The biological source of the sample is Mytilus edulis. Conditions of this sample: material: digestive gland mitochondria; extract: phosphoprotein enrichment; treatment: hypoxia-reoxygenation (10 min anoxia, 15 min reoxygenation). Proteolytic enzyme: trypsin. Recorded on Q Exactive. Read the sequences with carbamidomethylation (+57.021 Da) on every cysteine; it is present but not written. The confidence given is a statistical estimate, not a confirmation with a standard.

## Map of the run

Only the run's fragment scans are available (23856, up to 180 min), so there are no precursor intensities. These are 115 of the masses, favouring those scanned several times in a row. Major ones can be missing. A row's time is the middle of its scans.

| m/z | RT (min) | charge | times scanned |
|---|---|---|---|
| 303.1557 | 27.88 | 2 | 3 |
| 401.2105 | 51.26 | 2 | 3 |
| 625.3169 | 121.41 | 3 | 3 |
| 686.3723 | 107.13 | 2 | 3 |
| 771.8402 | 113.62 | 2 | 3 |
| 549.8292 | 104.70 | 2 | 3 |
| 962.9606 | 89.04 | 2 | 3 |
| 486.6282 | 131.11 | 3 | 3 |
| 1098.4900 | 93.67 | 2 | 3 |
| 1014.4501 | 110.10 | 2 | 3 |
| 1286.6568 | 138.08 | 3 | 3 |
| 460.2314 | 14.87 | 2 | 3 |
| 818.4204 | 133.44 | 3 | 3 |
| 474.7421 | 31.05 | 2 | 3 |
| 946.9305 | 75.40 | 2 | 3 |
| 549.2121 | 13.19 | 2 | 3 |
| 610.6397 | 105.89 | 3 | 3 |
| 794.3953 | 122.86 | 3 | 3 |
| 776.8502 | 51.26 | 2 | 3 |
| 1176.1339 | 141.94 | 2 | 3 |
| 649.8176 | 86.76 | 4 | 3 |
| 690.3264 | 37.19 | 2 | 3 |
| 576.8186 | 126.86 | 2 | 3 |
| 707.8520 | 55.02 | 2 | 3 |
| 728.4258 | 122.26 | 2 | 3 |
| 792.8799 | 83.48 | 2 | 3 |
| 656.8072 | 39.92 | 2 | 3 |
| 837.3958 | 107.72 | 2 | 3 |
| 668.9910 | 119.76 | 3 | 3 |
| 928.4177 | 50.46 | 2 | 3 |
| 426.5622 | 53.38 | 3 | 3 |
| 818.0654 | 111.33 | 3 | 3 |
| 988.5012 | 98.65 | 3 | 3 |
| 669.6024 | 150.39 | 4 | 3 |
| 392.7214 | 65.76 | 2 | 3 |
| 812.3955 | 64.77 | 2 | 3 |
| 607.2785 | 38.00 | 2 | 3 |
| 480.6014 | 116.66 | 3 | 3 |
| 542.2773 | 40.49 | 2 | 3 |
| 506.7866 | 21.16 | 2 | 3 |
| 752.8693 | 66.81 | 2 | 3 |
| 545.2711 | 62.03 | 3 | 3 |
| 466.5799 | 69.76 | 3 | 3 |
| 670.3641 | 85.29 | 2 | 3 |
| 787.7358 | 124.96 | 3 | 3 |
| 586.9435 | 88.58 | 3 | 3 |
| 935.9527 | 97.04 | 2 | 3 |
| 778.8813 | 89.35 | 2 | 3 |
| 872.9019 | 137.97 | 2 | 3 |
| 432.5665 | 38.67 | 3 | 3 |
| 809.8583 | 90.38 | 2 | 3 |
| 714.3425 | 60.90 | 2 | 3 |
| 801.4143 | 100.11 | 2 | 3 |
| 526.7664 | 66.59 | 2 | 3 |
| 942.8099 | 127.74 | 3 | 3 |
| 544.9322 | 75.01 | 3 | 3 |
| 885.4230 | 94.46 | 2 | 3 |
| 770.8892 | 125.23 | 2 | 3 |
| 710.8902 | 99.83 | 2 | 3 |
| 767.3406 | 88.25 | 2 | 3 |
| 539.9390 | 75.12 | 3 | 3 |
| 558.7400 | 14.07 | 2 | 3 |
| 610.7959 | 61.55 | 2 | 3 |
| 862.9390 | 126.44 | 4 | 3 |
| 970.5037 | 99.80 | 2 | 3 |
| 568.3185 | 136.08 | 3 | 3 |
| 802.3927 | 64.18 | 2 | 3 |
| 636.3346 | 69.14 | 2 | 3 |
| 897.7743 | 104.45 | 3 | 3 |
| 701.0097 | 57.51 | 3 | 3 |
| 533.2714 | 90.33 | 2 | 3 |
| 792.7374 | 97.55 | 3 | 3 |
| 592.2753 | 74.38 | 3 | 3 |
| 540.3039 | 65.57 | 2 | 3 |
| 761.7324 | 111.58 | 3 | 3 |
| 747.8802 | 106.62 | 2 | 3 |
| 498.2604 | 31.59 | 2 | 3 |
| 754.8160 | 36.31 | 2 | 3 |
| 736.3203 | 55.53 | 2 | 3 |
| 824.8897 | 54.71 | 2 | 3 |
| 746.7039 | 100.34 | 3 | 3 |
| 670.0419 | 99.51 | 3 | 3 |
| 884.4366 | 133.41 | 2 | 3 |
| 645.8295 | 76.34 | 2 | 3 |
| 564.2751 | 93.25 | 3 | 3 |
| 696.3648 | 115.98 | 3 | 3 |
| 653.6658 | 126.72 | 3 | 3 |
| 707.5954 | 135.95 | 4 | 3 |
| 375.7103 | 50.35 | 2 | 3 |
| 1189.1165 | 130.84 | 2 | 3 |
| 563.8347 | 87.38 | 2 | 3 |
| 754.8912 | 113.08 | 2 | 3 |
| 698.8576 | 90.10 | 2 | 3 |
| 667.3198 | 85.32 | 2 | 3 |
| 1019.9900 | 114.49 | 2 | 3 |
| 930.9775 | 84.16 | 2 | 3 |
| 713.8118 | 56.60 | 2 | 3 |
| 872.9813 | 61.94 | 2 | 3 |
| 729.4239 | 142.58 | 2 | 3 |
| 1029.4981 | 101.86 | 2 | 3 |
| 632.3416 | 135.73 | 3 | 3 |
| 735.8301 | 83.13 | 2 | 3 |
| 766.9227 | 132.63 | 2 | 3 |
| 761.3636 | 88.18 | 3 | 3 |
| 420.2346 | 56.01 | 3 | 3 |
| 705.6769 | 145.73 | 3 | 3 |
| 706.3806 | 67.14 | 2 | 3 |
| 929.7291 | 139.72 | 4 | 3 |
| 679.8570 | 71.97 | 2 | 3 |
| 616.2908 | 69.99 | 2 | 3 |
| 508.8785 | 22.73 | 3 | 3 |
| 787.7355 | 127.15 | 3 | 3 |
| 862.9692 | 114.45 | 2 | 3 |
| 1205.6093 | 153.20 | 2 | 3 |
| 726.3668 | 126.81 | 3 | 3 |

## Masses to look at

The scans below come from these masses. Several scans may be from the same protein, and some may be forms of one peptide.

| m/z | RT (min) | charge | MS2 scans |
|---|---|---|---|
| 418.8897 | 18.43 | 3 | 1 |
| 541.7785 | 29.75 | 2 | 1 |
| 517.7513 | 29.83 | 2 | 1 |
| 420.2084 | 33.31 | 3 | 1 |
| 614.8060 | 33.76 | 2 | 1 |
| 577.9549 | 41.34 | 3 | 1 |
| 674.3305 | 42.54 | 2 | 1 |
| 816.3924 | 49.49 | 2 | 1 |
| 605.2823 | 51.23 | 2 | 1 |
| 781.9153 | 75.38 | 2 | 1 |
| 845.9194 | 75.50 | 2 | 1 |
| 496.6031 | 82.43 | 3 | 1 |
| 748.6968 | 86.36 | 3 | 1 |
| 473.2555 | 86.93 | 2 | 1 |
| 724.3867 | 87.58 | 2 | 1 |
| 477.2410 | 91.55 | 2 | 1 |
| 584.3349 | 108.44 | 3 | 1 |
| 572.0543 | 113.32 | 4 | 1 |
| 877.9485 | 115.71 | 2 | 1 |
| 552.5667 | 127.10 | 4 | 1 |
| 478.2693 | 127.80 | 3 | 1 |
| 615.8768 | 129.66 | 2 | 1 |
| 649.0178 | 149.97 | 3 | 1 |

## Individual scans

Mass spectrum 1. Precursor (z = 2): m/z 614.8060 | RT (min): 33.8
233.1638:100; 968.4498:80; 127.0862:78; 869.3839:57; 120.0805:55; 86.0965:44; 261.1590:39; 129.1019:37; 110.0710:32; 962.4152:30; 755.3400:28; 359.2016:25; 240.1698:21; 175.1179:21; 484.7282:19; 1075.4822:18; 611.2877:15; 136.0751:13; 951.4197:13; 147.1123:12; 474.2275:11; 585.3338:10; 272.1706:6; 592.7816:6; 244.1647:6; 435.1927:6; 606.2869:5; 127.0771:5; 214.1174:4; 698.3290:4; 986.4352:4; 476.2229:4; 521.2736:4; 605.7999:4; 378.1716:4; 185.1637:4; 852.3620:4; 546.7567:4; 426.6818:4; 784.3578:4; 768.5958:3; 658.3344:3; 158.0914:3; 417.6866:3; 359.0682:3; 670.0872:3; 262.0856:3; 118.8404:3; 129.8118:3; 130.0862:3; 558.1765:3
Fragment assignments:
| m/z | ion |
|---|---|
| 233.1638 | a2+ |
| 968.4498 | y9+ |
| 869.3839 | y8+ |
| 120.0805 | F immonium |
| 86.0965 | L/I immonium |
| 261.1590 | b2+ |
| 110.0710 | H immonium |
| 755.3400 | y7+ |
| 359.2016 | y3+ |
| 175.1179 | y1+ |
| 484.7282 | y9++ |
| 611.2877 | y5+ |
| 951.4197 | y9-NH3+ |
| 474.2275 | y4+ |
| 272.1706 | y2+ |
| 435.1927 | y8++ |
| 606.2869 | precursor-NH3++ |
| 214.1174 | internal VN |
| 605.7999 | precursor-H2O++ |
| 378.1716 | y7++ |
| 852.3620 | y8-NH3+ |
| 426.6818 | y8-NH3++ |
| 158.0914 | y1-NH3+ |
Peptide: FIVNGSHDSPR (confident, 99%)

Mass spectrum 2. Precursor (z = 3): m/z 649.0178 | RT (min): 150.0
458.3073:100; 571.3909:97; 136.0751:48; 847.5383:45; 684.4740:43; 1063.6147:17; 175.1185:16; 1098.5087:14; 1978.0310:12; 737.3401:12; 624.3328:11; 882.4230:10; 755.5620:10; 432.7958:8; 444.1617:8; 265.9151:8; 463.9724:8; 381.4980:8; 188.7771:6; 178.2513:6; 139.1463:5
Fragment assignments:
| m/z | ion |
|---|---|
| 458.3073 | y4+ |
| 571.3909 | y5+ |
| 136.0751 | Y immonium |
| 847.5383 | y7+ |
| 684.4740 | y6+ |
| 1063.6147 | y9+ |
| 175.1185 | y1+ |
| 1098.5087 | b11+ |
| 882.4230 | b9+ |
Peptide: GPDGNVQTLSEYILGIIR (probable, 90%)

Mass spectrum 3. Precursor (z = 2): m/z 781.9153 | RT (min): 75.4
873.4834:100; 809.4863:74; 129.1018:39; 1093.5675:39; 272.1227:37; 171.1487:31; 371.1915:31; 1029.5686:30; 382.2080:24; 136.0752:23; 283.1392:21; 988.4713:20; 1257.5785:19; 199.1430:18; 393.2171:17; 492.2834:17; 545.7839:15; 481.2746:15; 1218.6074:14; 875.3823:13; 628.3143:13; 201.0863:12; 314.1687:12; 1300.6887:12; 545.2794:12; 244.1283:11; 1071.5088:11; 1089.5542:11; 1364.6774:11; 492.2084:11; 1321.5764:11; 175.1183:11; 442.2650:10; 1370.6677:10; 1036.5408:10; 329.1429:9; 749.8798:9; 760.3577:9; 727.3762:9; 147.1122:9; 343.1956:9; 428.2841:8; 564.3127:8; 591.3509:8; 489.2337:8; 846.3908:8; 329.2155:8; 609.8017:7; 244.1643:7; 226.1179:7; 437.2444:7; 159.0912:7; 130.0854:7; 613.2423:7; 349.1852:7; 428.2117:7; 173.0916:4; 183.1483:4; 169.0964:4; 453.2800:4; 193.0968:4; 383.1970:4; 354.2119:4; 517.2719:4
Fragment assignments:
| m/z | ion |
|---|---|
| 873.4834 | y8+ |
| 809.4863 | y8-CH4SO+ |
| 129.1018 | y1-H2O+ |
| 1093.5675 | y10+ |
| 272.1227 | internal VDG |
| 171.1487 | a2+ |
| 371.1915 | b4+ |
| 1029.5686 | y10-CH4SO+ |
| 382.2080 | internal PGQV |
| 136.0752 | Y immonium |
| 283.1392 | internal PGQ |
| 199.1430 | b2+ |
| 393.2171 | y3+ |
| 492.2834 | y4+ |
| 481.2746 | internal PGQVV |
| 628.3143 | internal PGQVVM[+15.9949] |
| 314.1687 | b3+ |
| 1300.6887 | y13-CH4SO+ |
| 1364.6774 | y13+ |
| 1036.5408 | y9+ |
| 329.1429 | internal DGVG |
| 147.1122 | y1+ |
| 343.1956 | a4+ |
| 428.2841 | y4-CH4SO+ |
| 591.3509 | y5+ |
| 329.2155 | y3-CH4SO+ |
| 437.2444 | y8++ |
| 130.0854 | y1-NH3+ |
Peptide: VVDGVGYPGQVVM[+15.9949]VK (confident, 99%)

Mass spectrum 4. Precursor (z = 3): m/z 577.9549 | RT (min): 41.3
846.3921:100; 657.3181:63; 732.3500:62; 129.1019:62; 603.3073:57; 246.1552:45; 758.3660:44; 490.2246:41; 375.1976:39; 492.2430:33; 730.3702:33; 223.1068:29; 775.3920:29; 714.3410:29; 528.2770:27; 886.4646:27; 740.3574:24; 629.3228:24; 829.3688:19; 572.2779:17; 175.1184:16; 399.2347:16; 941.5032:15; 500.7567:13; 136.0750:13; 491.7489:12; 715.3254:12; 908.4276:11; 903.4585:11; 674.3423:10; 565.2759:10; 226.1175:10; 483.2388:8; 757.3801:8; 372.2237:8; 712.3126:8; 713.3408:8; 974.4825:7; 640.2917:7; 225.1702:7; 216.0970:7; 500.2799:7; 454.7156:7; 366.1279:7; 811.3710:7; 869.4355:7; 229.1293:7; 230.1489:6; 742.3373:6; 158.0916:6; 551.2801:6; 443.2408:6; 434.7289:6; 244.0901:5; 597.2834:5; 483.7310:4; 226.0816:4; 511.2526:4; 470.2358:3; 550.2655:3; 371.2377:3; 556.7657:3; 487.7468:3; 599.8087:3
Fragment assignments:
| m/z | ion |
|---|---|
| 846.3921 | y7+ |
| 657.3181 | b5+ |
| 732.3500 | y6+ |
| 603.3073 | y5+ |
| 246.1552 | y2+ |
| 758.3660 | b6+ |
| 490.2246 | y4+ |
| 375.1976 | y3+ |
| 492.2430 | b8-NH3++ |
| 730.3702 | a6+ |
| 714.3410 | y6-H2O+ |
| 528.2770 | b4+ |
| 886.4646 | b7+ |
| 740.3574 | b6-H2O+ |
| 629.3228 | a5+ |
| 829.3688 | y7-NH3+ |
| 572.2779 | precursor-NH3+++ |
| 175.1184 | y1+ |
| 399.2347 | b3+ |
| 500.7567 | b8++ |
| 491.7489 | b8-H2O++ |
| 715.3254 | y6-NH3+ |
| 565.2759 | b9++ |
| 974.4825 | y8+ |
| 640.2917 | b5-NH3+ |
| 216.0970 | internal NE-CO |
| 500.2799 | a4+ |
| 869.4355 | b7-NH3+ |
| 229.1293 | y2-NH3+ |
| 230.1489 | internal TK |
| 158.0916 | y1-NH3+ |
| 434.7289 | b7-H2O++ |
| 244.0901 | internal NE |
| 226.0816 | internal NE-H2O |
| 511.2526 | b4-NH3+ |
| 371.2377 | a3+ |
| 556.7657 | b9-NH3++ |
| 487.7468 | y8++ |
Peptide: RIEEETKNELDEAR (confident, 99%)

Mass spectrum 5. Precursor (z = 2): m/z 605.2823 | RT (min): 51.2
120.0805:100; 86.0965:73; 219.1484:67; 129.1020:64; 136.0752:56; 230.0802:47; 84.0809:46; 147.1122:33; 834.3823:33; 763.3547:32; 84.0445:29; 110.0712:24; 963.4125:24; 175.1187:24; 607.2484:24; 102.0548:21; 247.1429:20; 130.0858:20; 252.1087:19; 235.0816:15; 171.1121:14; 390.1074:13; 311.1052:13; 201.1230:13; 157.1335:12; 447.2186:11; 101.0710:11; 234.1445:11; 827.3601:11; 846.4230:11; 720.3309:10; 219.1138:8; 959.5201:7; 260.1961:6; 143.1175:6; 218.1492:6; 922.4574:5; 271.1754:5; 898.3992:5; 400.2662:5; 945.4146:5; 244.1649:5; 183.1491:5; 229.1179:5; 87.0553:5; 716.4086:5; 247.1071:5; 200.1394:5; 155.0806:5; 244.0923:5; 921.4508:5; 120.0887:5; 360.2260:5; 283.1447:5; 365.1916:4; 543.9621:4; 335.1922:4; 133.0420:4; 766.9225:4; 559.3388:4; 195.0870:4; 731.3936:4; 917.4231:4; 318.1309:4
Fragment assignments:
| m/z | ion |
|---|---|
| 120.0805 | F immonium |
| 86.0965 | L/I immonium |
| 219.1484 | a2+ |
| 129.1020 | y1-H2O+ |
| 84.0809 | K-NH3 immonium |
| 147.1122 | y1+ |
| 834.3823 | y7+ |
| 84.0445 | E-H2O immonium |
| 963.4125 | y8+ |
| 607.2484 | y5+ |
| 102.0548 | E immonium |
| 247.1429 | b2+ |
| 130.0858 | y1-NH3+ |
| 390.1074 | internal CND |
| 201.1230 | y2-NH3+ |
| 447.2186 | y4+ |
| 720.3309 | y6+ |
| 218.1492 | y2+ |
| 945.4146 | y8-H2O+ |
| 229.1179 | internal VE |
| 87.0553 | N immonium |
| 200.1394 | y2-H2O+ |
| 244.0923 | internal EN |
| 133.0420 | C(cam) immonium |
Peptide: FVENICNDAK (confident, 99%)

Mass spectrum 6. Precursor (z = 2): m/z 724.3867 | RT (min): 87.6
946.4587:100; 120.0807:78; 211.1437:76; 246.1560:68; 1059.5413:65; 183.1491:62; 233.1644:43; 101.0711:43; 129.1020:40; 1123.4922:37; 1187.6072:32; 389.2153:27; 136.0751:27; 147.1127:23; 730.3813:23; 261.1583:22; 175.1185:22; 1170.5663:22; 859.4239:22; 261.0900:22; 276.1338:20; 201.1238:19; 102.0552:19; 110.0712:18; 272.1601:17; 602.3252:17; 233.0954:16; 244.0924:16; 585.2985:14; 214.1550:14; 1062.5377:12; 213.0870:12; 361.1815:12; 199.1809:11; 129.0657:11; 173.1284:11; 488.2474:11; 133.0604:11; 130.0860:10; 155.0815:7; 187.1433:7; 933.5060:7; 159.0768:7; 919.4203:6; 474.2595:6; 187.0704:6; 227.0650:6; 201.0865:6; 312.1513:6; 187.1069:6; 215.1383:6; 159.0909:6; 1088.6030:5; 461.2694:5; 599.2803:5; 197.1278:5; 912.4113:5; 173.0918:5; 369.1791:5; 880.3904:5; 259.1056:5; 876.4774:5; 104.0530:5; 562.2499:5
Fragment assignments:
| m/z | ion |
|---|---|
| 946.4587 | y8+ |
| 120.0807 | F immonium |
| 246.1560 | y2+ |
| 1059.5413 | y9+ |
| 233.1644 | a2+ |
| 101.0711 | Q immonium |
| 1187.6072 | y10+ |
| 389.2153 | b3+ |
| 730.3813 | y6+ |
| 261.1583 | b2+ |
| 175.1185 | y1+ |
| 1170.5663 | y10-NH3+ |
| 859.4239 | y7+ |
| 276.1338 | internal FQ |
| 201.1238 | internal LS |
| 102.0552 | E immonium |
| 602.3252 | y5+ |
| 585.2985 | y5-NH3+ |
| 361.1815 | y3+ |
| 173.1284 | internal LS-CO |
| 159.0768 | internal DA-CO |
| 474.2595 | y4+ |
| 187.0704 | internal DA |
Peptide: LFQLSEQQLDAR (probable, 90%)

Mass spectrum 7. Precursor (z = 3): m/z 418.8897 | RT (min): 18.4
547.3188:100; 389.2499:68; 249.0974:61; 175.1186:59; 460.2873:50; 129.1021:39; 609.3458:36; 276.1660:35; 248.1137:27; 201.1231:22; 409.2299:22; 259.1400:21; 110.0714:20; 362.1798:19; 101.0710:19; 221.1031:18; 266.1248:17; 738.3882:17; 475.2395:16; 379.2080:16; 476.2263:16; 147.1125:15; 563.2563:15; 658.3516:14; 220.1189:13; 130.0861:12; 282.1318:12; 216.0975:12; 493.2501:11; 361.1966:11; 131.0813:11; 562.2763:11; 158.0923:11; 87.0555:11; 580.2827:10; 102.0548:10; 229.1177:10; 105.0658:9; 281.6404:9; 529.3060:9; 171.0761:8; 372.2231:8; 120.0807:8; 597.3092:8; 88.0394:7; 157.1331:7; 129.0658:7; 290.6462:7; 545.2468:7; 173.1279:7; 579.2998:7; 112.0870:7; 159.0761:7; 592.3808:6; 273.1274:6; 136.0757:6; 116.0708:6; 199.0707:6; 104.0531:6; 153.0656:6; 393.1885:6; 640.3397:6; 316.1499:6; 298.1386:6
Fragment assignments:
| m/z | ion |
|---|---|
| 547.3188 | y5+ |
| 389.2499 | y3+ |
| 249.0974 | b2-NH3+ |
| 175.1186 | y1+ |
| 460.2873 | y4+ |
| 276.1660 | y2+ |
| 248.1137 | b2-H2O+ |
| 259.1400 | y2-NH3+ |
| 110.0714 | H immonium |
| 362.1798 | b3-NH3+ |
| 101.0710 | a1+ |
| 266.1248 | b2+ |
| 475.2395 | b4-H2O+ |
| 379.2080 | b3+ |
| 476.2263 | b4-NH3+ |
| 563.2563 | b5-NH3+ |
| 658.3516 | y6-NH3+ |
| 282.1318 | b5-NH3++ |
| 216.0975 | internal SQ |
| 493.2501 | b4+ |
| 361.1966 | b3-H2O+ |
| 131.0813 | internal SA-CO |
| 562.2763 | b5-H2O+ |
| 158.0923 | y1-NH3+ |
| 87.0555 | N immonium |
| 580.2827 | b5+ |
| 281.6404 | b5-H2O++ |
| 529.3060 | y5-H2O+ |
| 372.2231 | y3-NH3+ |
| 290.6462 | b5++ |
| 112.0870 | R-NH3 immonium |
| 159.0761 | internal SA |
Peptide: QHLNSQSALTR (confident, 99%)

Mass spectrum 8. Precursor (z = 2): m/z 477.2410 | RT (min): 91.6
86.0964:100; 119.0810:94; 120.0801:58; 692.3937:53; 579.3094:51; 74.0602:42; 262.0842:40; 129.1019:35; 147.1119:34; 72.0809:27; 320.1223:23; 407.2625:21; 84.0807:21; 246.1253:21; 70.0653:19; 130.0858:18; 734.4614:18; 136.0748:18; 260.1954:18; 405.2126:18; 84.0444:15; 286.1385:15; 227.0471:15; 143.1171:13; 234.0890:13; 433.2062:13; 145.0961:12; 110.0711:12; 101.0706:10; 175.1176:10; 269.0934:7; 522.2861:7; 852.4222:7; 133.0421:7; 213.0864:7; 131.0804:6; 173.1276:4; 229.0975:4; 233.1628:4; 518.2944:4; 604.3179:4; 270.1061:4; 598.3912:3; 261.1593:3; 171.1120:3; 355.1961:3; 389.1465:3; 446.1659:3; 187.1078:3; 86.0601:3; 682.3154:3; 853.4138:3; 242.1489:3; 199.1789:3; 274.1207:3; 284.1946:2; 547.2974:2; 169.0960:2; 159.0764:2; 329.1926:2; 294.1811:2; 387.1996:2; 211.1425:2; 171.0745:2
Fragment assignments:
| m/z | ion |
|---|---|
| 86.0964 | L/I immonium |
| 120.0801 | F immonium |
| 692.3937 | y6+ |
| 579.3094 | y5+ |
| 74.0602 | a1+ |
| 262.0842 | b2+ |
| 129.1019 | y1-H2O+ |
| 147.1119 | y1+ |
| 320.1223 | internal GDF |
| 407.2625 | y3+ |
| 84.0807 | K-NH3 immonium |
| 246.1253 | internal CI-CO |
| 130.0858 | y1-NH3+ |
| 260.1954 | y2+ |
| 286.1385 | internal IGD |
| 143.1171 | internal IG-CO |
| 234.0890 | a2+ |
| 433.2062 | internal IGDF |
| 522.2861 | y4+ |
| 852.4222 | y7+ |
| 133.0421 | C(cam) immonium |
| 233.1628 | internal FL-CO |
| 261.1593 | internal FL |
| 171.1120 | internal IG |
| 446.1659 | internal CIGD |
| 274.1207 | internal CI |
Peptide: TCIGDFLK (confident, 99%)

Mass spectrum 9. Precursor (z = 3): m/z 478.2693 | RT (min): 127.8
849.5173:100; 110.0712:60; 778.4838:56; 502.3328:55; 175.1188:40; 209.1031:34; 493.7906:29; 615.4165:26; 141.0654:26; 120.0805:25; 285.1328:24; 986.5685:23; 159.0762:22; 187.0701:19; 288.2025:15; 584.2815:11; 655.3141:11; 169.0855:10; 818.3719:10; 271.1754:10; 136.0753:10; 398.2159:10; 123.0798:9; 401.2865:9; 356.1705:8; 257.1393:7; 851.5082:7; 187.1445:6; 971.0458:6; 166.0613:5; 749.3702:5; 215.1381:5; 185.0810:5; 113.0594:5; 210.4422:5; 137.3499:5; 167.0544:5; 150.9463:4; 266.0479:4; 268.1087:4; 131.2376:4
Fragment assignments:
| m/z | ion |
|---|---|
| 849.5173 | y7+ |
| 110.0712 | H immonium |
| 778.4838 | y6+ |
| 502.3328 | y4+ |
| 175.1188 | y1+ |
| 209.1031 | internal HA |
| 493.7906 | y8++ |
| 615.4165 | y5+ |
| 120.0805 | F immonium |
| 285.1328 | internal FH |
| 986.5685 | y8+ |
| 159.0762 | a2+ |
| 187.0701 | b2+ |
| 288.2025 | y2+ |
| 584.2815 | b5+ |
| 655.3141 | b6+ |
| 818.3719 | b7+ |
| 271.1754 | y2-NH3+ |
| 136.0753 | Y immonium |
| 398.2159 | internal IFH |
| 401.2865 | y3+ |
| 356.1705 | internal FHA |
| 257.1393 | internal FH-CO |
| 187.1445 | internal IT-CO |
| 215.1381 | internal IT |
Peptide: ADIFHAYITLLR (confident, 99%)

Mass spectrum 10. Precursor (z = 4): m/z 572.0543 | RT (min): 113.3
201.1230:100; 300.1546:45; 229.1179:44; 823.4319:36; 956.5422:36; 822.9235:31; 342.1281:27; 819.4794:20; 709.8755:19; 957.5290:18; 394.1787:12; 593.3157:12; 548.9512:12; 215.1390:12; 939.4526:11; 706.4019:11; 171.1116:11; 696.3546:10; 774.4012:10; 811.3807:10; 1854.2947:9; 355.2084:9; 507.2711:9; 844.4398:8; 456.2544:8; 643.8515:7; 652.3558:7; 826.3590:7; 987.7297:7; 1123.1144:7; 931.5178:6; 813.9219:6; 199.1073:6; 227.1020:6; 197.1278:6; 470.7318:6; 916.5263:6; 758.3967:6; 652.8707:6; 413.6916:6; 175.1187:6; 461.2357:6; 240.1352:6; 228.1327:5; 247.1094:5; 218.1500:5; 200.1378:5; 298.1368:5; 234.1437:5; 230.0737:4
Fragment assignments:
| m/z | ion |
|---|---|
| 201.1230 | a2+ |
| 300.1546 | b3+ |
| 229.1179 | b2+ |
| 823.4319 | y14++ iso1 |
| 956.5422 | y8+ |
| 822.9235 | y14++ |
| 342.1281 | internal PED |
| 819.4794 | y7+ |
| 709.8755 | y12++ |
| 593.3157 | y5+ |
| 548.9512 | y14+++ |
| 706.4019 | y6+ |
| 171.1116 | internal AV |
| 774.4012 | y13++ |
| 355.2084 | y3+ |
| 456.2544 | y4+ |
| 643.8515 | y11-NH3++ |
| 652.3558 | y11++ |
| 813.9219 | y14-H2O++ |
| 199.1073 | internal PE-CO |
| 227.1020 | internal PE |
| 218.1500 | y2+ |
| 200.1378 | y2-H2O+ |
Peptide: DLAVELPEDSFIHILHTHAK (confident, 99%)

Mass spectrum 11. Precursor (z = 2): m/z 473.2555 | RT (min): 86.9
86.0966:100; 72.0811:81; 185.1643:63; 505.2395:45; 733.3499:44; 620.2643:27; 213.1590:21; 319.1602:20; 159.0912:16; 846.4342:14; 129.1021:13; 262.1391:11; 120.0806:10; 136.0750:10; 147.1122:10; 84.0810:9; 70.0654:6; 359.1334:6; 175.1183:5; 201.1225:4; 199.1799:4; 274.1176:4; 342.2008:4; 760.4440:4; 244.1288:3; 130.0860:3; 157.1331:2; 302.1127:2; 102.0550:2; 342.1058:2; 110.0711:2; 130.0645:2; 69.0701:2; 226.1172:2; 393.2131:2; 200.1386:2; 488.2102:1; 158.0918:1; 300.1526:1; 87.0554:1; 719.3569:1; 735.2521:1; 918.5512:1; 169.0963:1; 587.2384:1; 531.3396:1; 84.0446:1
Fragment assignments:
| m/z | ion |
|---|---|
| 86.0966 | L/I immonium |
| 72.0811 | V immonium |
| 185.1643 | a2+ |
| 505.2395 | y4+ |
| 733.3499 | y6+ |
| 620.2643 | y5+ |
| 213.1590 | b2+ |
| 319.1602 | y3+ |
| 159.0912 | W immonium |
| 846.4342 | y7+ |
| 129.1021 | y1-H2O+ |
| 262.1391 | y2+ |
| 147.1122 | y1+ |
| 84.0810 | K-NH3 immonium |
| 359.1334 | internal DWG |
| 274.1176 | internal DW-CO |
| 342.2008 | internal LID |
| 244.1288 | y2-H2O+ |
| 130.0860 | y1-NH3+ |
| 302.1127 | internal DW |
| 488.2102 | y4-NH3+ |
Peptide: VLIDWGDK (confident, 99%)

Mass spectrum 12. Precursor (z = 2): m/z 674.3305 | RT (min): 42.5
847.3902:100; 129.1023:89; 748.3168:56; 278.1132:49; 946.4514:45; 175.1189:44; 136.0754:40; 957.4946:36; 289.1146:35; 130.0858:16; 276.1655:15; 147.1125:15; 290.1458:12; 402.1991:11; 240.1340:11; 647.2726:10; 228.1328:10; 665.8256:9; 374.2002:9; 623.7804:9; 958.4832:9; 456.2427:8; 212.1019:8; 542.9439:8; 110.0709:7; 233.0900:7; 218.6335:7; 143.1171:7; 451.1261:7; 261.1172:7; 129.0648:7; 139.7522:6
Fragment assignments:
| m/z | ion |
|---|---|
| 847.3902 | y8+ |
| 748.3168 | y7+ |
| 946.4514 | y9+ |
| 175.1189 | y1+ |
| 289.1146 | b3+ |
| 290.1458 | y2+ |
| 402.1991 | b4+ |
| 647.2726 | y6+ |
| 228.1328 | internal NL |
| 374.2002 | a4+ |
| 261.1172 | a3+ |
Peptide: SSNLVVTGGQDDR (confident, 99%)

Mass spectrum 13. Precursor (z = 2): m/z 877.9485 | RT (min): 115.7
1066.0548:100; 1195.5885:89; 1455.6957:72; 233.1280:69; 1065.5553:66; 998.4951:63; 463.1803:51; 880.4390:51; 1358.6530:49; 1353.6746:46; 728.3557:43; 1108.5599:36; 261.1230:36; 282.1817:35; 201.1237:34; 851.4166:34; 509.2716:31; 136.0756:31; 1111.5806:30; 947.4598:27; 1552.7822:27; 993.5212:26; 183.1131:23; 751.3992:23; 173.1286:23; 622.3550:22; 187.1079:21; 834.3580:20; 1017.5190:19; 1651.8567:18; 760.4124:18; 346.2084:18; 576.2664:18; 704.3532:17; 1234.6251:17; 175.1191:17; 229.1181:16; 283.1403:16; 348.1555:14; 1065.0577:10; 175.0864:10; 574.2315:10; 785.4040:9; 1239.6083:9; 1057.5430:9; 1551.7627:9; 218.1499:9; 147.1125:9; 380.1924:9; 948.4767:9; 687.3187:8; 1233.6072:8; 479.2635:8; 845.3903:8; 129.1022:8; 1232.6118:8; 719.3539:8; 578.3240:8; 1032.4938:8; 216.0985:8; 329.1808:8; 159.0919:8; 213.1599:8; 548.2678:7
Fragment assignments:
| m/z | ion |
|---|---|
| 1195.5885 | y10+ |
| 1455.6957 | y12+ |
| 463.1803 | internal PYSD |
| 880.4390 | y7+ |
| 1358.6530 | y11+ |
| 728.3557 | y12++ |
| 1108.5599 | y9+ |
| 282.1817 | b3-H2O+ |
| 201.1237 | y2-NH3+ |
| 509.2716 | y4+ |
| 136.0756 | Y immonium |
| 993.5212 | y8+ |
| 751.3992 | y6+ |
| 622.3550 | y5+ |
| 187.1079 | b2+ |
| 346.2084 | y3+ |
| 576.2664 | internal PYSDI |
| 348.1555 | internal PYS |
| 1551.7627 | y13-NH3+ |
| 218.1499 | y2+ |
| 147.1125 | y1+ |
| 129.1022 | y1-H2O+ |
| 719.3539 | y12-H2O++ |
| 329.1808 | y3-NH3+ |
Peptide: VSLPYSDIEELYQAK (confident, 99%)
Another precursor seems to contribute: SGASVNQLFFLSEEAR/2 at m/z 877.94, with y1+ 175.1191, b3+ 216.0985, y6+ 704.3532, y8+ 998.4951, y9+ 1111.5806, y11+ 1353.6746

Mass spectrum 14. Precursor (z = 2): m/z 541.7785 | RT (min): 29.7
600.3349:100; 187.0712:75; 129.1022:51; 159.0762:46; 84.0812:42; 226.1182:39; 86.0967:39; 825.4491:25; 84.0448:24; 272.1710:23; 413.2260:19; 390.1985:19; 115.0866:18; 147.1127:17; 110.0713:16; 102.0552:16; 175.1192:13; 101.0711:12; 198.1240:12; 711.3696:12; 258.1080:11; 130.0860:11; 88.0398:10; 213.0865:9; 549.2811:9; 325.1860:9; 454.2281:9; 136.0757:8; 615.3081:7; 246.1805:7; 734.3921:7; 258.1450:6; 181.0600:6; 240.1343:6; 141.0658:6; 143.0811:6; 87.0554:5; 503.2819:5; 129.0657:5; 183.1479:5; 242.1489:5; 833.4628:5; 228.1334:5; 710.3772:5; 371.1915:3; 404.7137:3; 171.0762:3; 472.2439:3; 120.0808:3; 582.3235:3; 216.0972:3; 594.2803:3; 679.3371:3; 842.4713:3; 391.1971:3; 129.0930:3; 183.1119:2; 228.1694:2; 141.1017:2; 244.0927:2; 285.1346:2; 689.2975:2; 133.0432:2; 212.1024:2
Fragment assignments: -
Peptide: no confident match

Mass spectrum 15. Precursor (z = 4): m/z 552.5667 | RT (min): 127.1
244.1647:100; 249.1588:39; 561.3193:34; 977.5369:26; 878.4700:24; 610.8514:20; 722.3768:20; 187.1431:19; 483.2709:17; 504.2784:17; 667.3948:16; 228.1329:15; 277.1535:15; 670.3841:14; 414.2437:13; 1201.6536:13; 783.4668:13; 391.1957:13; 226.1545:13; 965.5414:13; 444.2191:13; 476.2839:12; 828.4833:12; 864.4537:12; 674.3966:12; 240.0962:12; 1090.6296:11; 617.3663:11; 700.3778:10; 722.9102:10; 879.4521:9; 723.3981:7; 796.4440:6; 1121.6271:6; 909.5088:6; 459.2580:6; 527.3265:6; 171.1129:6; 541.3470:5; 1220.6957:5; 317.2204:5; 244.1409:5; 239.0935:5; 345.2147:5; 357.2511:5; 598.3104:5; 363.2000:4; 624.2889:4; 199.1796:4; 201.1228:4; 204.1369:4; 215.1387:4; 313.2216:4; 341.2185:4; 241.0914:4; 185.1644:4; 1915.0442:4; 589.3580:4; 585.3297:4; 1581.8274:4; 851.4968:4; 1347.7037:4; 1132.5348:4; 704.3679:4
Fragment assignments:
| m/z | ion |
|---|---|
| 244.1647 | y2+ |
| 249.1588 | a2+ |
| 561.3193 | y10++ |
| 610.8514 | y11++ |
| 483.2709 | y8++ |
| 504.2784 | b5+ |
| 667.3948 | y12++ |
| 228.1329 | internal LGG |
| 277.1535 | b2+ |
| 226.1545 | y2-H2O+ |
| 965.5414 | y8+ |
| 476.2839 | a5+ |
| 828.4833 | y7+ |
| 617.3663 | b6+ |
| 700.3778 | y6+ |
| 722.9102 | y13-NH3++ |
| 1121.6271 | y10+ |
| 909.5088 | y17++ |
| 171.1129 | internal LG |
| 1220.6957 | y11+ |
| 357.2511 | y3+ |
| 341.2185 | internal QLV |
Peptide: YLLGGLEQLVGVHKDDLLPK (confident, 99%)

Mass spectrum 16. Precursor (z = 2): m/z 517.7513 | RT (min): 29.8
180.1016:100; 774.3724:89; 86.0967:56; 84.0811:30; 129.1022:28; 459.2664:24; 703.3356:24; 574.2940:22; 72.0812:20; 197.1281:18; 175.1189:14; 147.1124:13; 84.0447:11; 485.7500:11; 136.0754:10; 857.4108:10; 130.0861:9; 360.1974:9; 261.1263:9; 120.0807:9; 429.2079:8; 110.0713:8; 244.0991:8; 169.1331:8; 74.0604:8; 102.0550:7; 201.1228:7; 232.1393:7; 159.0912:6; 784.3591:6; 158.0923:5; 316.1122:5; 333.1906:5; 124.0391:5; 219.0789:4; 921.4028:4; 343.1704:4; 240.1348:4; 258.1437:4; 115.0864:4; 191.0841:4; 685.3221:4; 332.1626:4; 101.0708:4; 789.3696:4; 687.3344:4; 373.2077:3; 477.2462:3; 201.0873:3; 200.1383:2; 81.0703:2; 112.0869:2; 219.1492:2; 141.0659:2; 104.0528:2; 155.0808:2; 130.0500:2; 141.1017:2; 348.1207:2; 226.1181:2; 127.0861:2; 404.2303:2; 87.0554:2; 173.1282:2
Fragment assignments:
| m/z | ion |
|---|---|
| 774.3724 | y7+ |
| 86.0967 | L/I immonium |
| 459.2664 | y4+ |
| 703.3356 | y6+ |
| 574.2940 | y5+ |
| 72.0812 | V immonium |
| 197.1281 | b2-CH4SO+ |
| 175.1189 | y1+ |
| 84.0447 | E-H2O immonium |
| 485.7500 | precursor-CH4SO++ |
| 857.4108 | y8-CH4SO+ |
| 360.1974 | y3+ |
| 261.1263 | b2+ |
| 102.0550 | E immonium |
| 232.1393 | y2+ |
| 158.0923 | y1-NH3+ |
| 316.1122 | internal AED |
| 219.0789 | internal M[+15.9949]A |
| 921.4028 | y8+ |
| 343.1704 | y3-NH3+ |
| 191.0841 | internal M[+15.9949]A-CO |
| 685.3221 | y6-H2O+ |
| 332.1626 | b3+ |
| 101.0708 | Q immonium |
| 201.0873 | internal AE |
| 112.0869 | R-NH3 immonium |
| 104.0528 | M immonium |
| 348.1207 | internal M[+15.9949]AE |
Peptide: LM[+15.9949]AEDVQGR (confident, 99%)

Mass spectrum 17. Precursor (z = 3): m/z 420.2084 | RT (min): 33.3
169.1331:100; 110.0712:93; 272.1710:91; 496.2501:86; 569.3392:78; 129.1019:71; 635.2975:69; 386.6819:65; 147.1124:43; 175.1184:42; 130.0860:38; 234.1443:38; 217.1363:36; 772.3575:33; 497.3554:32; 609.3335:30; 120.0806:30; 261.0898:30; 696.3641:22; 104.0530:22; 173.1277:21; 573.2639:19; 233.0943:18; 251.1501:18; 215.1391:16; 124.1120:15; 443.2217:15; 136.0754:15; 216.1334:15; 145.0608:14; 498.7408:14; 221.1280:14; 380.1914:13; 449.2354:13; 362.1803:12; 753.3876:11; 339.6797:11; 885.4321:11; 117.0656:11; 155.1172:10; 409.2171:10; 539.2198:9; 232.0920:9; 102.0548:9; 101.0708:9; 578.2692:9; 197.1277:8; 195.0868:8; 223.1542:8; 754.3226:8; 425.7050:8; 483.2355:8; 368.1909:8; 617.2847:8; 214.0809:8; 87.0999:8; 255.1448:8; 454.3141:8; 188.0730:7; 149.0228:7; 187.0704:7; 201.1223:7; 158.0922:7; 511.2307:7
Fragment assignments:
| m/z | ion |
|---|---|
| 110.0712 | H immonium |
| 129.1019 | y1-H2O+ |
| 635.2975 | y7+ |
| 386.6819 | y8++ |
| 147.1124 | y1+ |
| 130.0860 | y1-NH3+ |
| 234.1443 | y2+ |
| 217.1363 | a2+ |
| 772.3575 | y8+ |
| 104.0530 | M immonium |
| 573.2639 | y11++ |
| 443.2217 | y9++ |
| 216.1334 | y2-H2O+ |
| 498.7408 | y10-H2O++ |
| 380.1914 | internal ELH |
| 449.2354 | y5+ |
| 362.1803 | internal ELH-H2O |
| 885.4321 | y9+ |
| 102.0548 | E immonium |
| 617.2847 | y7-H2O+ |
| 511.2307 | internal MELH |
Peptide: LMELHGEGSASK (confident, 99%)

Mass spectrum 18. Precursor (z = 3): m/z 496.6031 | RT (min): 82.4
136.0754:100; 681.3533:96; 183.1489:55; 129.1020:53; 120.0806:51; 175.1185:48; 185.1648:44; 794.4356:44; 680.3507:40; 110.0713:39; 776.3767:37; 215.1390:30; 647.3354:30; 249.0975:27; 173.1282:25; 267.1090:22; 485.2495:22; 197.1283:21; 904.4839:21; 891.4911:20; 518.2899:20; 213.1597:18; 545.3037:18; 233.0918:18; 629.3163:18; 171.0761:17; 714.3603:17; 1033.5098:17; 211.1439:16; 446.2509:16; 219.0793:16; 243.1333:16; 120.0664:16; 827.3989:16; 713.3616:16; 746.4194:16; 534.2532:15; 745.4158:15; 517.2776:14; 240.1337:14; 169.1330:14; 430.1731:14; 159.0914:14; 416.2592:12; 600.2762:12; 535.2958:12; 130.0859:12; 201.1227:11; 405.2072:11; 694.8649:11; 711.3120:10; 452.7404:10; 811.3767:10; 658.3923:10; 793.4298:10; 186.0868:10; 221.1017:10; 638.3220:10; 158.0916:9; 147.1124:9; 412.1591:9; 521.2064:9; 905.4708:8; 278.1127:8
Fragment assignments:
| m/z | ion |
|---|---|
| 175.1185 | y1+ |
| 185.1648 | a2+ |
| 776.3767 | y6+ |
| 647.3354 | y5+ |
| 904.4839 | y7+ |
| 213.1597 | b2+ |
| 629.3163 | y5-H2O+ |
| 1033.5098 | y8+ |
| 534.2532 | y4+ |
| 405.2072 | y3+ |
| 694.8649 | y11++ |
| 452.7404 | y7++ |
| 638.3220 | y10++ |
| 158.0916 | y1-NH3+ |
Peptide: VLELEKELETER (confident, 99%)

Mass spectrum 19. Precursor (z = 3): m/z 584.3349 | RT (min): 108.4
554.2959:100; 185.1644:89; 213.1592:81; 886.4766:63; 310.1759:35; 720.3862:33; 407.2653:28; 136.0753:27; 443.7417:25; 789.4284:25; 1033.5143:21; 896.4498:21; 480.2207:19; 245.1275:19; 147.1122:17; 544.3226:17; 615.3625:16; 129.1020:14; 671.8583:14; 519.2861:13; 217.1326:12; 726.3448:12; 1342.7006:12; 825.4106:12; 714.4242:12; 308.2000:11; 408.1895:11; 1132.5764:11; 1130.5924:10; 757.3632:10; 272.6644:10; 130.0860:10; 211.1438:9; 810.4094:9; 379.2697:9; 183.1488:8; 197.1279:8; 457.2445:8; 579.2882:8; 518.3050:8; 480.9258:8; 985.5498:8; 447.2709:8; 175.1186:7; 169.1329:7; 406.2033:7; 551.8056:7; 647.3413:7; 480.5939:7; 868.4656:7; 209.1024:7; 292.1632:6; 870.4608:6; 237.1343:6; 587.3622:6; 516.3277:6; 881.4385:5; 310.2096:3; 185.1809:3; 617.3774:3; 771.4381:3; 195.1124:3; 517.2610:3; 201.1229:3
Fragment assignments:
| m/z | ion |
|---|---|
| 554.2959 | y4+ |
| 185.1644 | a2+ |
| 213.1592 | b2+ |
| 310.1759 | y2+ |
| 720.3862 | y13++ |
| 407.2653 | internal LVPP |
| 136.0753 | Y immonium |
| 1033.5143 | y9+ |
| 896.4498 | y8+ |
| 245.1275 | internal PF |
| 147.1122 | y1+ |
| 544.3226 | internal PPIVH |
| 615.3625 | internal PPIVHA |
| 129.1020 | y1-H2O+ |
| 671.8583 | y12++ |
| 217.1326 | internal PF-CO |
| 726.3448 | y6+ |
| 1342.7006 | y12+ |
| 825.4106 | y7+ |
| 408.1895 | internal PFY |
| 1132.5764 | y10+ |
| 130.0860 | y1-NH3+ |
| 211.1438 | internal PI |
| 183.1488 | internal PI-CO |
| 197.1279 | internal VP |
| 457.2445 | y3+ |
| 518.3050 | internal PIVHA |
| 480.9258 | y13+++ iso1 |
| 447.2709 | internal PIVH |
| 169.1329 | internal VP-CO |
| 480.5939 | y13+++ |
| 209.1024 | internal HA |
| 292.1632 | y2-H2O+ |
| 237.1343 | internal VH |
| 310.2096 | internal LVP |
| 617.3774 | internal PIVHAV |
| 195.1124 | internal PP |
| 517.2610 | y9++ |
Peptide: VLVPPIVHAVGDPFYK (confident, 99%)

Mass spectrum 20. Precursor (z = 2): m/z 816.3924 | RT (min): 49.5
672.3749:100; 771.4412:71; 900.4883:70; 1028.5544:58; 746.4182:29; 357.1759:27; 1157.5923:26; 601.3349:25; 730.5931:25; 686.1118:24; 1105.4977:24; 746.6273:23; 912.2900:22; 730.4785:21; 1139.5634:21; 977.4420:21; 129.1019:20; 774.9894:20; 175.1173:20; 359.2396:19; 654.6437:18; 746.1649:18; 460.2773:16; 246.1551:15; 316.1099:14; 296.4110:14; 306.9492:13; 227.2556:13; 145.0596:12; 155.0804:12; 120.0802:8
Fragment assignments:
| m/z | ion |
|---|---|
| 672.3749 | y6+ |
| 771.4412 | y7+ |
| 900.4883 | y8+ |
| 1028.5544 | y9+ |
| 357.1759 | internal QEV |
| 601.3349 | y5+ |
| 1139.5634 | y10-NH3+ |
| 175.1173 | y1+ |
| 359.2396 | y3+ |
| 246.1551 | y2+ |
| 145.0596 | b2+ |
Peptide: SGESNQQEVANQLAR as its M+1 isotope (probable, 95%)

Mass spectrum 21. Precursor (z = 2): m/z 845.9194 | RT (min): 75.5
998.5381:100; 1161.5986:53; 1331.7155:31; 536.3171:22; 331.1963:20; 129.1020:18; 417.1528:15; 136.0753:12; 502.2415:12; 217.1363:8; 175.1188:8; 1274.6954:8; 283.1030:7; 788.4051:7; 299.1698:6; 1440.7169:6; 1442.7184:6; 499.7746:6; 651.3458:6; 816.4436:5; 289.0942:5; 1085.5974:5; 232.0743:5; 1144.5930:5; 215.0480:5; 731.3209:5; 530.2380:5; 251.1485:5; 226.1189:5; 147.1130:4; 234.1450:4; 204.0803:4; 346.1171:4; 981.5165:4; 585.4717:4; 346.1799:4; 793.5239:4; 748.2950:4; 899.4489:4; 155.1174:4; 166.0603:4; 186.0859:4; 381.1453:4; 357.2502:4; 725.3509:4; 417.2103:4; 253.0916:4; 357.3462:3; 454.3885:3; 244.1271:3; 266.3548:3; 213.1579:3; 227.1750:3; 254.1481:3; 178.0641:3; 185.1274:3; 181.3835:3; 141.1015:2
Fragment assignments:
| m/z | ion |
|---|---|
| 998.5381 | y8+ |
| 1161.5986 | y9+ |
| 1331.7155 | y11+ |
| 536.3171 | y4+ |
| 417.1528 | b4+ |
| 136.0753 | Y immonium |
| 502.2415 | a5+ |
| 175.1188 | y1+ |
| 1274.6954 | y10+ |
| 788.4051 | y6+ |
| 299.1698 | internal QGI |
| 499.7746 | y8++ |
| 651.3458 | y5+ |
| 289.0942 | internal CQ |
| 232.0743 | b2+ |
| 530.2380 | b5+ |
| 251.1485 | internal LH |
| 204.0803 | a2+ |
| 346.1171 | internal CQG |
| 981.5165 | y8-NH3+ |
| 186.0859 | internal QG |
| 253.0916 | internal HD |
Peptide: ACQGIYPLHDVYVR (confident, 99%)

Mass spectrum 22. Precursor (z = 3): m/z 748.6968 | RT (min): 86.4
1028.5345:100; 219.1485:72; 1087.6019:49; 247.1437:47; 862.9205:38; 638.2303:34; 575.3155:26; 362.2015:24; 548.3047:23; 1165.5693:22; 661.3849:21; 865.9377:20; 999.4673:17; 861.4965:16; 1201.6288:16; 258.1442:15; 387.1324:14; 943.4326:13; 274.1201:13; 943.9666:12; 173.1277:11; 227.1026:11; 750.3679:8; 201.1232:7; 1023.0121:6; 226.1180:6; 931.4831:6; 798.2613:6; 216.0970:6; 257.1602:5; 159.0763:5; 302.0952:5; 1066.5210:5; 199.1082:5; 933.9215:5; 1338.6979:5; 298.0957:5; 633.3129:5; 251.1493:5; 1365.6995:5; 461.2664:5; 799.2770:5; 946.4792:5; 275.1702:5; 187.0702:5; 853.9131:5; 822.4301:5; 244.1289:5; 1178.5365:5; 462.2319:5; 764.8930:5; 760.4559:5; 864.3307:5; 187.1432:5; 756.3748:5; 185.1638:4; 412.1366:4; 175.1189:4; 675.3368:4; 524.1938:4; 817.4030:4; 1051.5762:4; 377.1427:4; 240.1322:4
Fragment assignments:
| m/z | ion |
|---|---|
| 219.1485 | a2+ |
| 1087.6019 | y10+ |
| 247.1437 | b2+ |
| 862.9205 | y15++ |
| 638.2303 | internal PECHN |
| 362.2015 | y3+ |
| 548.3047 | y5+ |
| 661.3849 | y6+ |
| 999.4673 | y17++ |
| 861.4965 | y8+ |
| 1201.6288 | y11+ |
| 258.1442 | y2-NH3+ |
| 387.1324 | internal CPE |
| 274.1201 | internal LC |
| 227.1026 | internal PE |
| 216.0970 | internal SQ |
| 257.1602 | y2-H2O+ |
| 199.1082 | internal PE-CO |
| 933.9215 | y16-H2O++ |
| 1338.6979 | y12+ |
| 298.0957 | internal CH |
| 461.2664 | y4+ |
| 275.1702 | y2+ |
| 853.9131 | y15-H2O++ |
| 760.4559 | y7+ |
| 412.1366 | internal CHN |
| 524.1938 | internal PECH |
Peptide: FVLCPECHNPETVLSVSQK (confident, 99%)
Another precursor seems to contribute: LSGTGVTTYSLHPGAIDTELGR/3 at m/z 749.05, with y1+ 175.1189, b2+ 201.1232, y5+ 575.3155, y9+ 931.4831, y10+ 1028.5345, y13+ 1365.6995

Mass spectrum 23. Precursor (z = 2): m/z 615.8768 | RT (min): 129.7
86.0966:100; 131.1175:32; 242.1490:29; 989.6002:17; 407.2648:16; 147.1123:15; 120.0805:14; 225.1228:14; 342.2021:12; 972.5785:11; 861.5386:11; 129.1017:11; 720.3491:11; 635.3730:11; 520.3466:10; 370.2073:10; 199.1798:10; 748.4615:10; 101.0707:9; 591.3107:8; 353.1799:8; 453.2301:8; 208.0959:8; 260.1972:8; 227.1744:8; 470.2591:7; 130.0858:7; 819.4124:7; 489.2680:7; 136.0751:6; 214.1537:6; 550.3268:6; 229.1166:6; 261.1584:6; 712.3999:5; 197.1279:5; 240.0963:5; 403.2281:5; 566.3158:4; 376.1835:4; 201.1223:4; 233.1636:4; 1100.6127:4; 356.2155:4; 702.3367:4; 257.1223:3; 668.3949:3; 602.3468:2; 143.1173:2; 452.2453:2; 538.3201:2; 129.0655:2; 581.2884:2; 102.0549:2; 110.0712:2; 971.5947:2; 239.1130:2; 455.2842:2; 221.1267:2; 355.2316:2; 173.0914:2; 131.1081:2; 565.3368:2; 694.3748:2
Fragment assignments:
| m/z | ion |
|---|---|
| 86.0966 | L/I immonium |
| 242.1490 | b2+ |
| 989.6002 | y8+ |
| 407.2648 | y3+ |
| 147.1123 | y1+ |
| 120.0805 | F immonium |
| 225.1228 | b2-NH3+ |
| 342.2021 | internal LLD |
| 972.5785 | y8-NH3+ |
| 861.5386 | y7+ |
| 129.1017 | y1-H2O+ |
| 635.3730 | y5+ |
| 520.3466 | y4+ |
| 370.2073 | b3+ |
| 748.4615 | y6+ |
| 101.0707 | Q immonium |
| 353.1799 | b3-NH3+ |
| 260.1972 | y2+ |
| 470.2591 | internal QLLD |
| 130.0858 | y1-NH3+ |
| 489.2680 | internal LDIF |
| 214.1537 | a2+ |
| 550.3268 | y9-H2O++ |
| 229.1166 | internal LD |
| 261.1584 | internal IF |
| 376.1835 | internal DIF |
| 201.1223 | internal LD-CO |
| 233.1636 | internal IF-CO |
| 257.1223 | internal QQ |
| 971.5947 | y8-H2O+ |
| 455.2842 | internal LLDI |
| 355.2316 | internal QLL |
| 694.3748 | b6-NH3+ |
Peptide: LQQLLDIFIK (confident, 99%)
Another precursor seems to contribute: LLELQAITAAVESTGQAK/3 at m/z 615.01, with b2+ 227.1744, b3+ 356.2155, y4+ 403.2281, y6+ 591.3107, b6+ 668.3949, y7+ 720.3491, y8+ 819.4124

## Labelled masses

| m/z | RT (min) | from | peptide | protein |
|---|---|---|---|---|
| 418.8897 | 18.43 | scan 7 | QHLNSQSALTR | CAND1 (A0A8S3TDR3) |
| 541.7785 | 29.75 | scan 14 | unknown | - |
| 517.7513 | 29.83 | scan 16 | LM[+15.9949]AEDVQGR | Small ribosomal subunit protein eS1 (A0A8S3S1Z5) |
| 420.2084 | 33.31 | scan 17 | LMELHGEGSASK | Small ribosomal subunit protein eS1 (A0A8S3S1Z5) |
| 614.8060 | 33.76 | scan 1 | FIVNGSHDSPR | Eukaryotic translation initiation factor 5 (A0A8S3QMP5) |
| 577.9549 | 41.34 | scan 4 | RIEEETKNELDEAR | Phosphatidylinositol transfer protein N-terminal domain-containing protein (A0A8S3R4W8) |
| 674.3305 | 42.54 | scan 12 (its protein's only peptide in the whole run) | SSNLVVTGGQDDR | Angio-associated migratory cell protein (A0A8S3UW90) (rests on one peptide) |
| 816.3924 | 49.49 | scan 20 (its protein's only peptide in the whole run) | SGESNQQEVANQLAR as its M+1 isotope | DNAJC13 (A0A8S3TFT9) (rests on one peptide) |
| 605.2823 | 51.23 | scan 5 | FVENICNDAK | Uncharacterized protein (A0A8S3V7I6) |
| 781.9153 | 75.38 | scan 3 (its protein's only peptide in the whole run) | VVDGVGYPGQVVM[+15.9949]VK | Large ribosomal subunit protein bL9m (A0A8S3RXI4) (rests on one peptide) |
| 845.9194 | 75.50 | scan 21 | ACQGIYPLHDVYVR | Small ribosomal subunit protein eS1 (A0A8S3S1Z5) |
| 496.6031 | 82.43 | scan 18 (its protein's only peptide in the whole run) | VLELEKELETER | HIP1 (A0A8S3PZV9) (rests on one peptide) |
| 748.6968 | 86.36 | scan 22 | FVLCPECHNPETVLSVSQK | Eukaryotic translation initiation factor 5 (A0A8S3QMP5) |
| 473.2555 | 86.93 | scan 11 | VLIDWGDK | Eukaryotic translation initiation factor 5 (A0A8S3QMP5) |
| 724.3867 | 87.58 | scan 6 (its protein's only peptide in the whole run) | LFQLSEQQLDAR | SNX27 (A0A8S3S6W6) (rests on one peptide) |
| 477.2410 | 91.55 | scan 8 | TCIGDFLK | CAND1 (A0A8S3TDR3) |
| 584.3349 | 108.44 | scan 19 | VLVPPIVHAVGDPFYK | CAND1 (A0A8S3TDR3) |
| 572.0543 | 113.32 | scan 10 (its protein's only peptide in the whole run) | DLAVELPEDSFIHILHTHAK | GPAT/DHAPAT C-terminal domain-containing protein (A0A8S3U0F5) (rests on one peptide) |
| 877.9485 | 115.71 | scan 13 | VSLPYSDIEELYQAK | PIGS (A0A8S3TZB0) |
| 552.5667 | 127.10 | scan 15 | YLLGGLEQLVGVHKDDLLPK | Eukaryotic translation initiation factor 5 (A0A8S3QMP5) |
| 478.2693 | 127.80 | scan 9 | ADIFHAYITLLR | CAND1 (A0A8S3TDR3) |
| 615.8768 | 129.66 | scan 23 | LQQLLDIFIK | Eukaryotic translation initiation factor 5 (A0A8S3QMP5) |
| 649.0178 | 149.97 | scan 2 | GPDGNVQTLSEYILGIIR | Uncharacterized protein (A0A8S3V7I6) |

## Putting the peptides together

- Scans 1, 11, 15, 22 and 23: 5 peptides of Eukaryotic translation initiation factor 5 (MEDL_11671, A0A8S3QMP5). These scans cover residues 78-98, 100-118, 328-347 and 365-372 of its 440 residues.
- Scans 2 and 5: 2 peptides of Uncharacterized protein (MEDL_64116, A0A8S3V7I6). These scans cover residues 60-77 and 253-262 of its 395 residues.
- Scans 7, 8, 9 and 19: 4 peptides of CAND1 (MEDL_44298, A0A8S3TDR3). These scans cover residues 391-402, 516-531, 980-990 and 1014-1021 of its 1240 residues.
- Scans 16, 17 and 21: 3 peptides of Small ribosomal subunit protein eS1 (MEDL_26476, A0A8S3S1Z5). These scans cover residues 86-94, 200-213 and 228-239 of its 613 residues.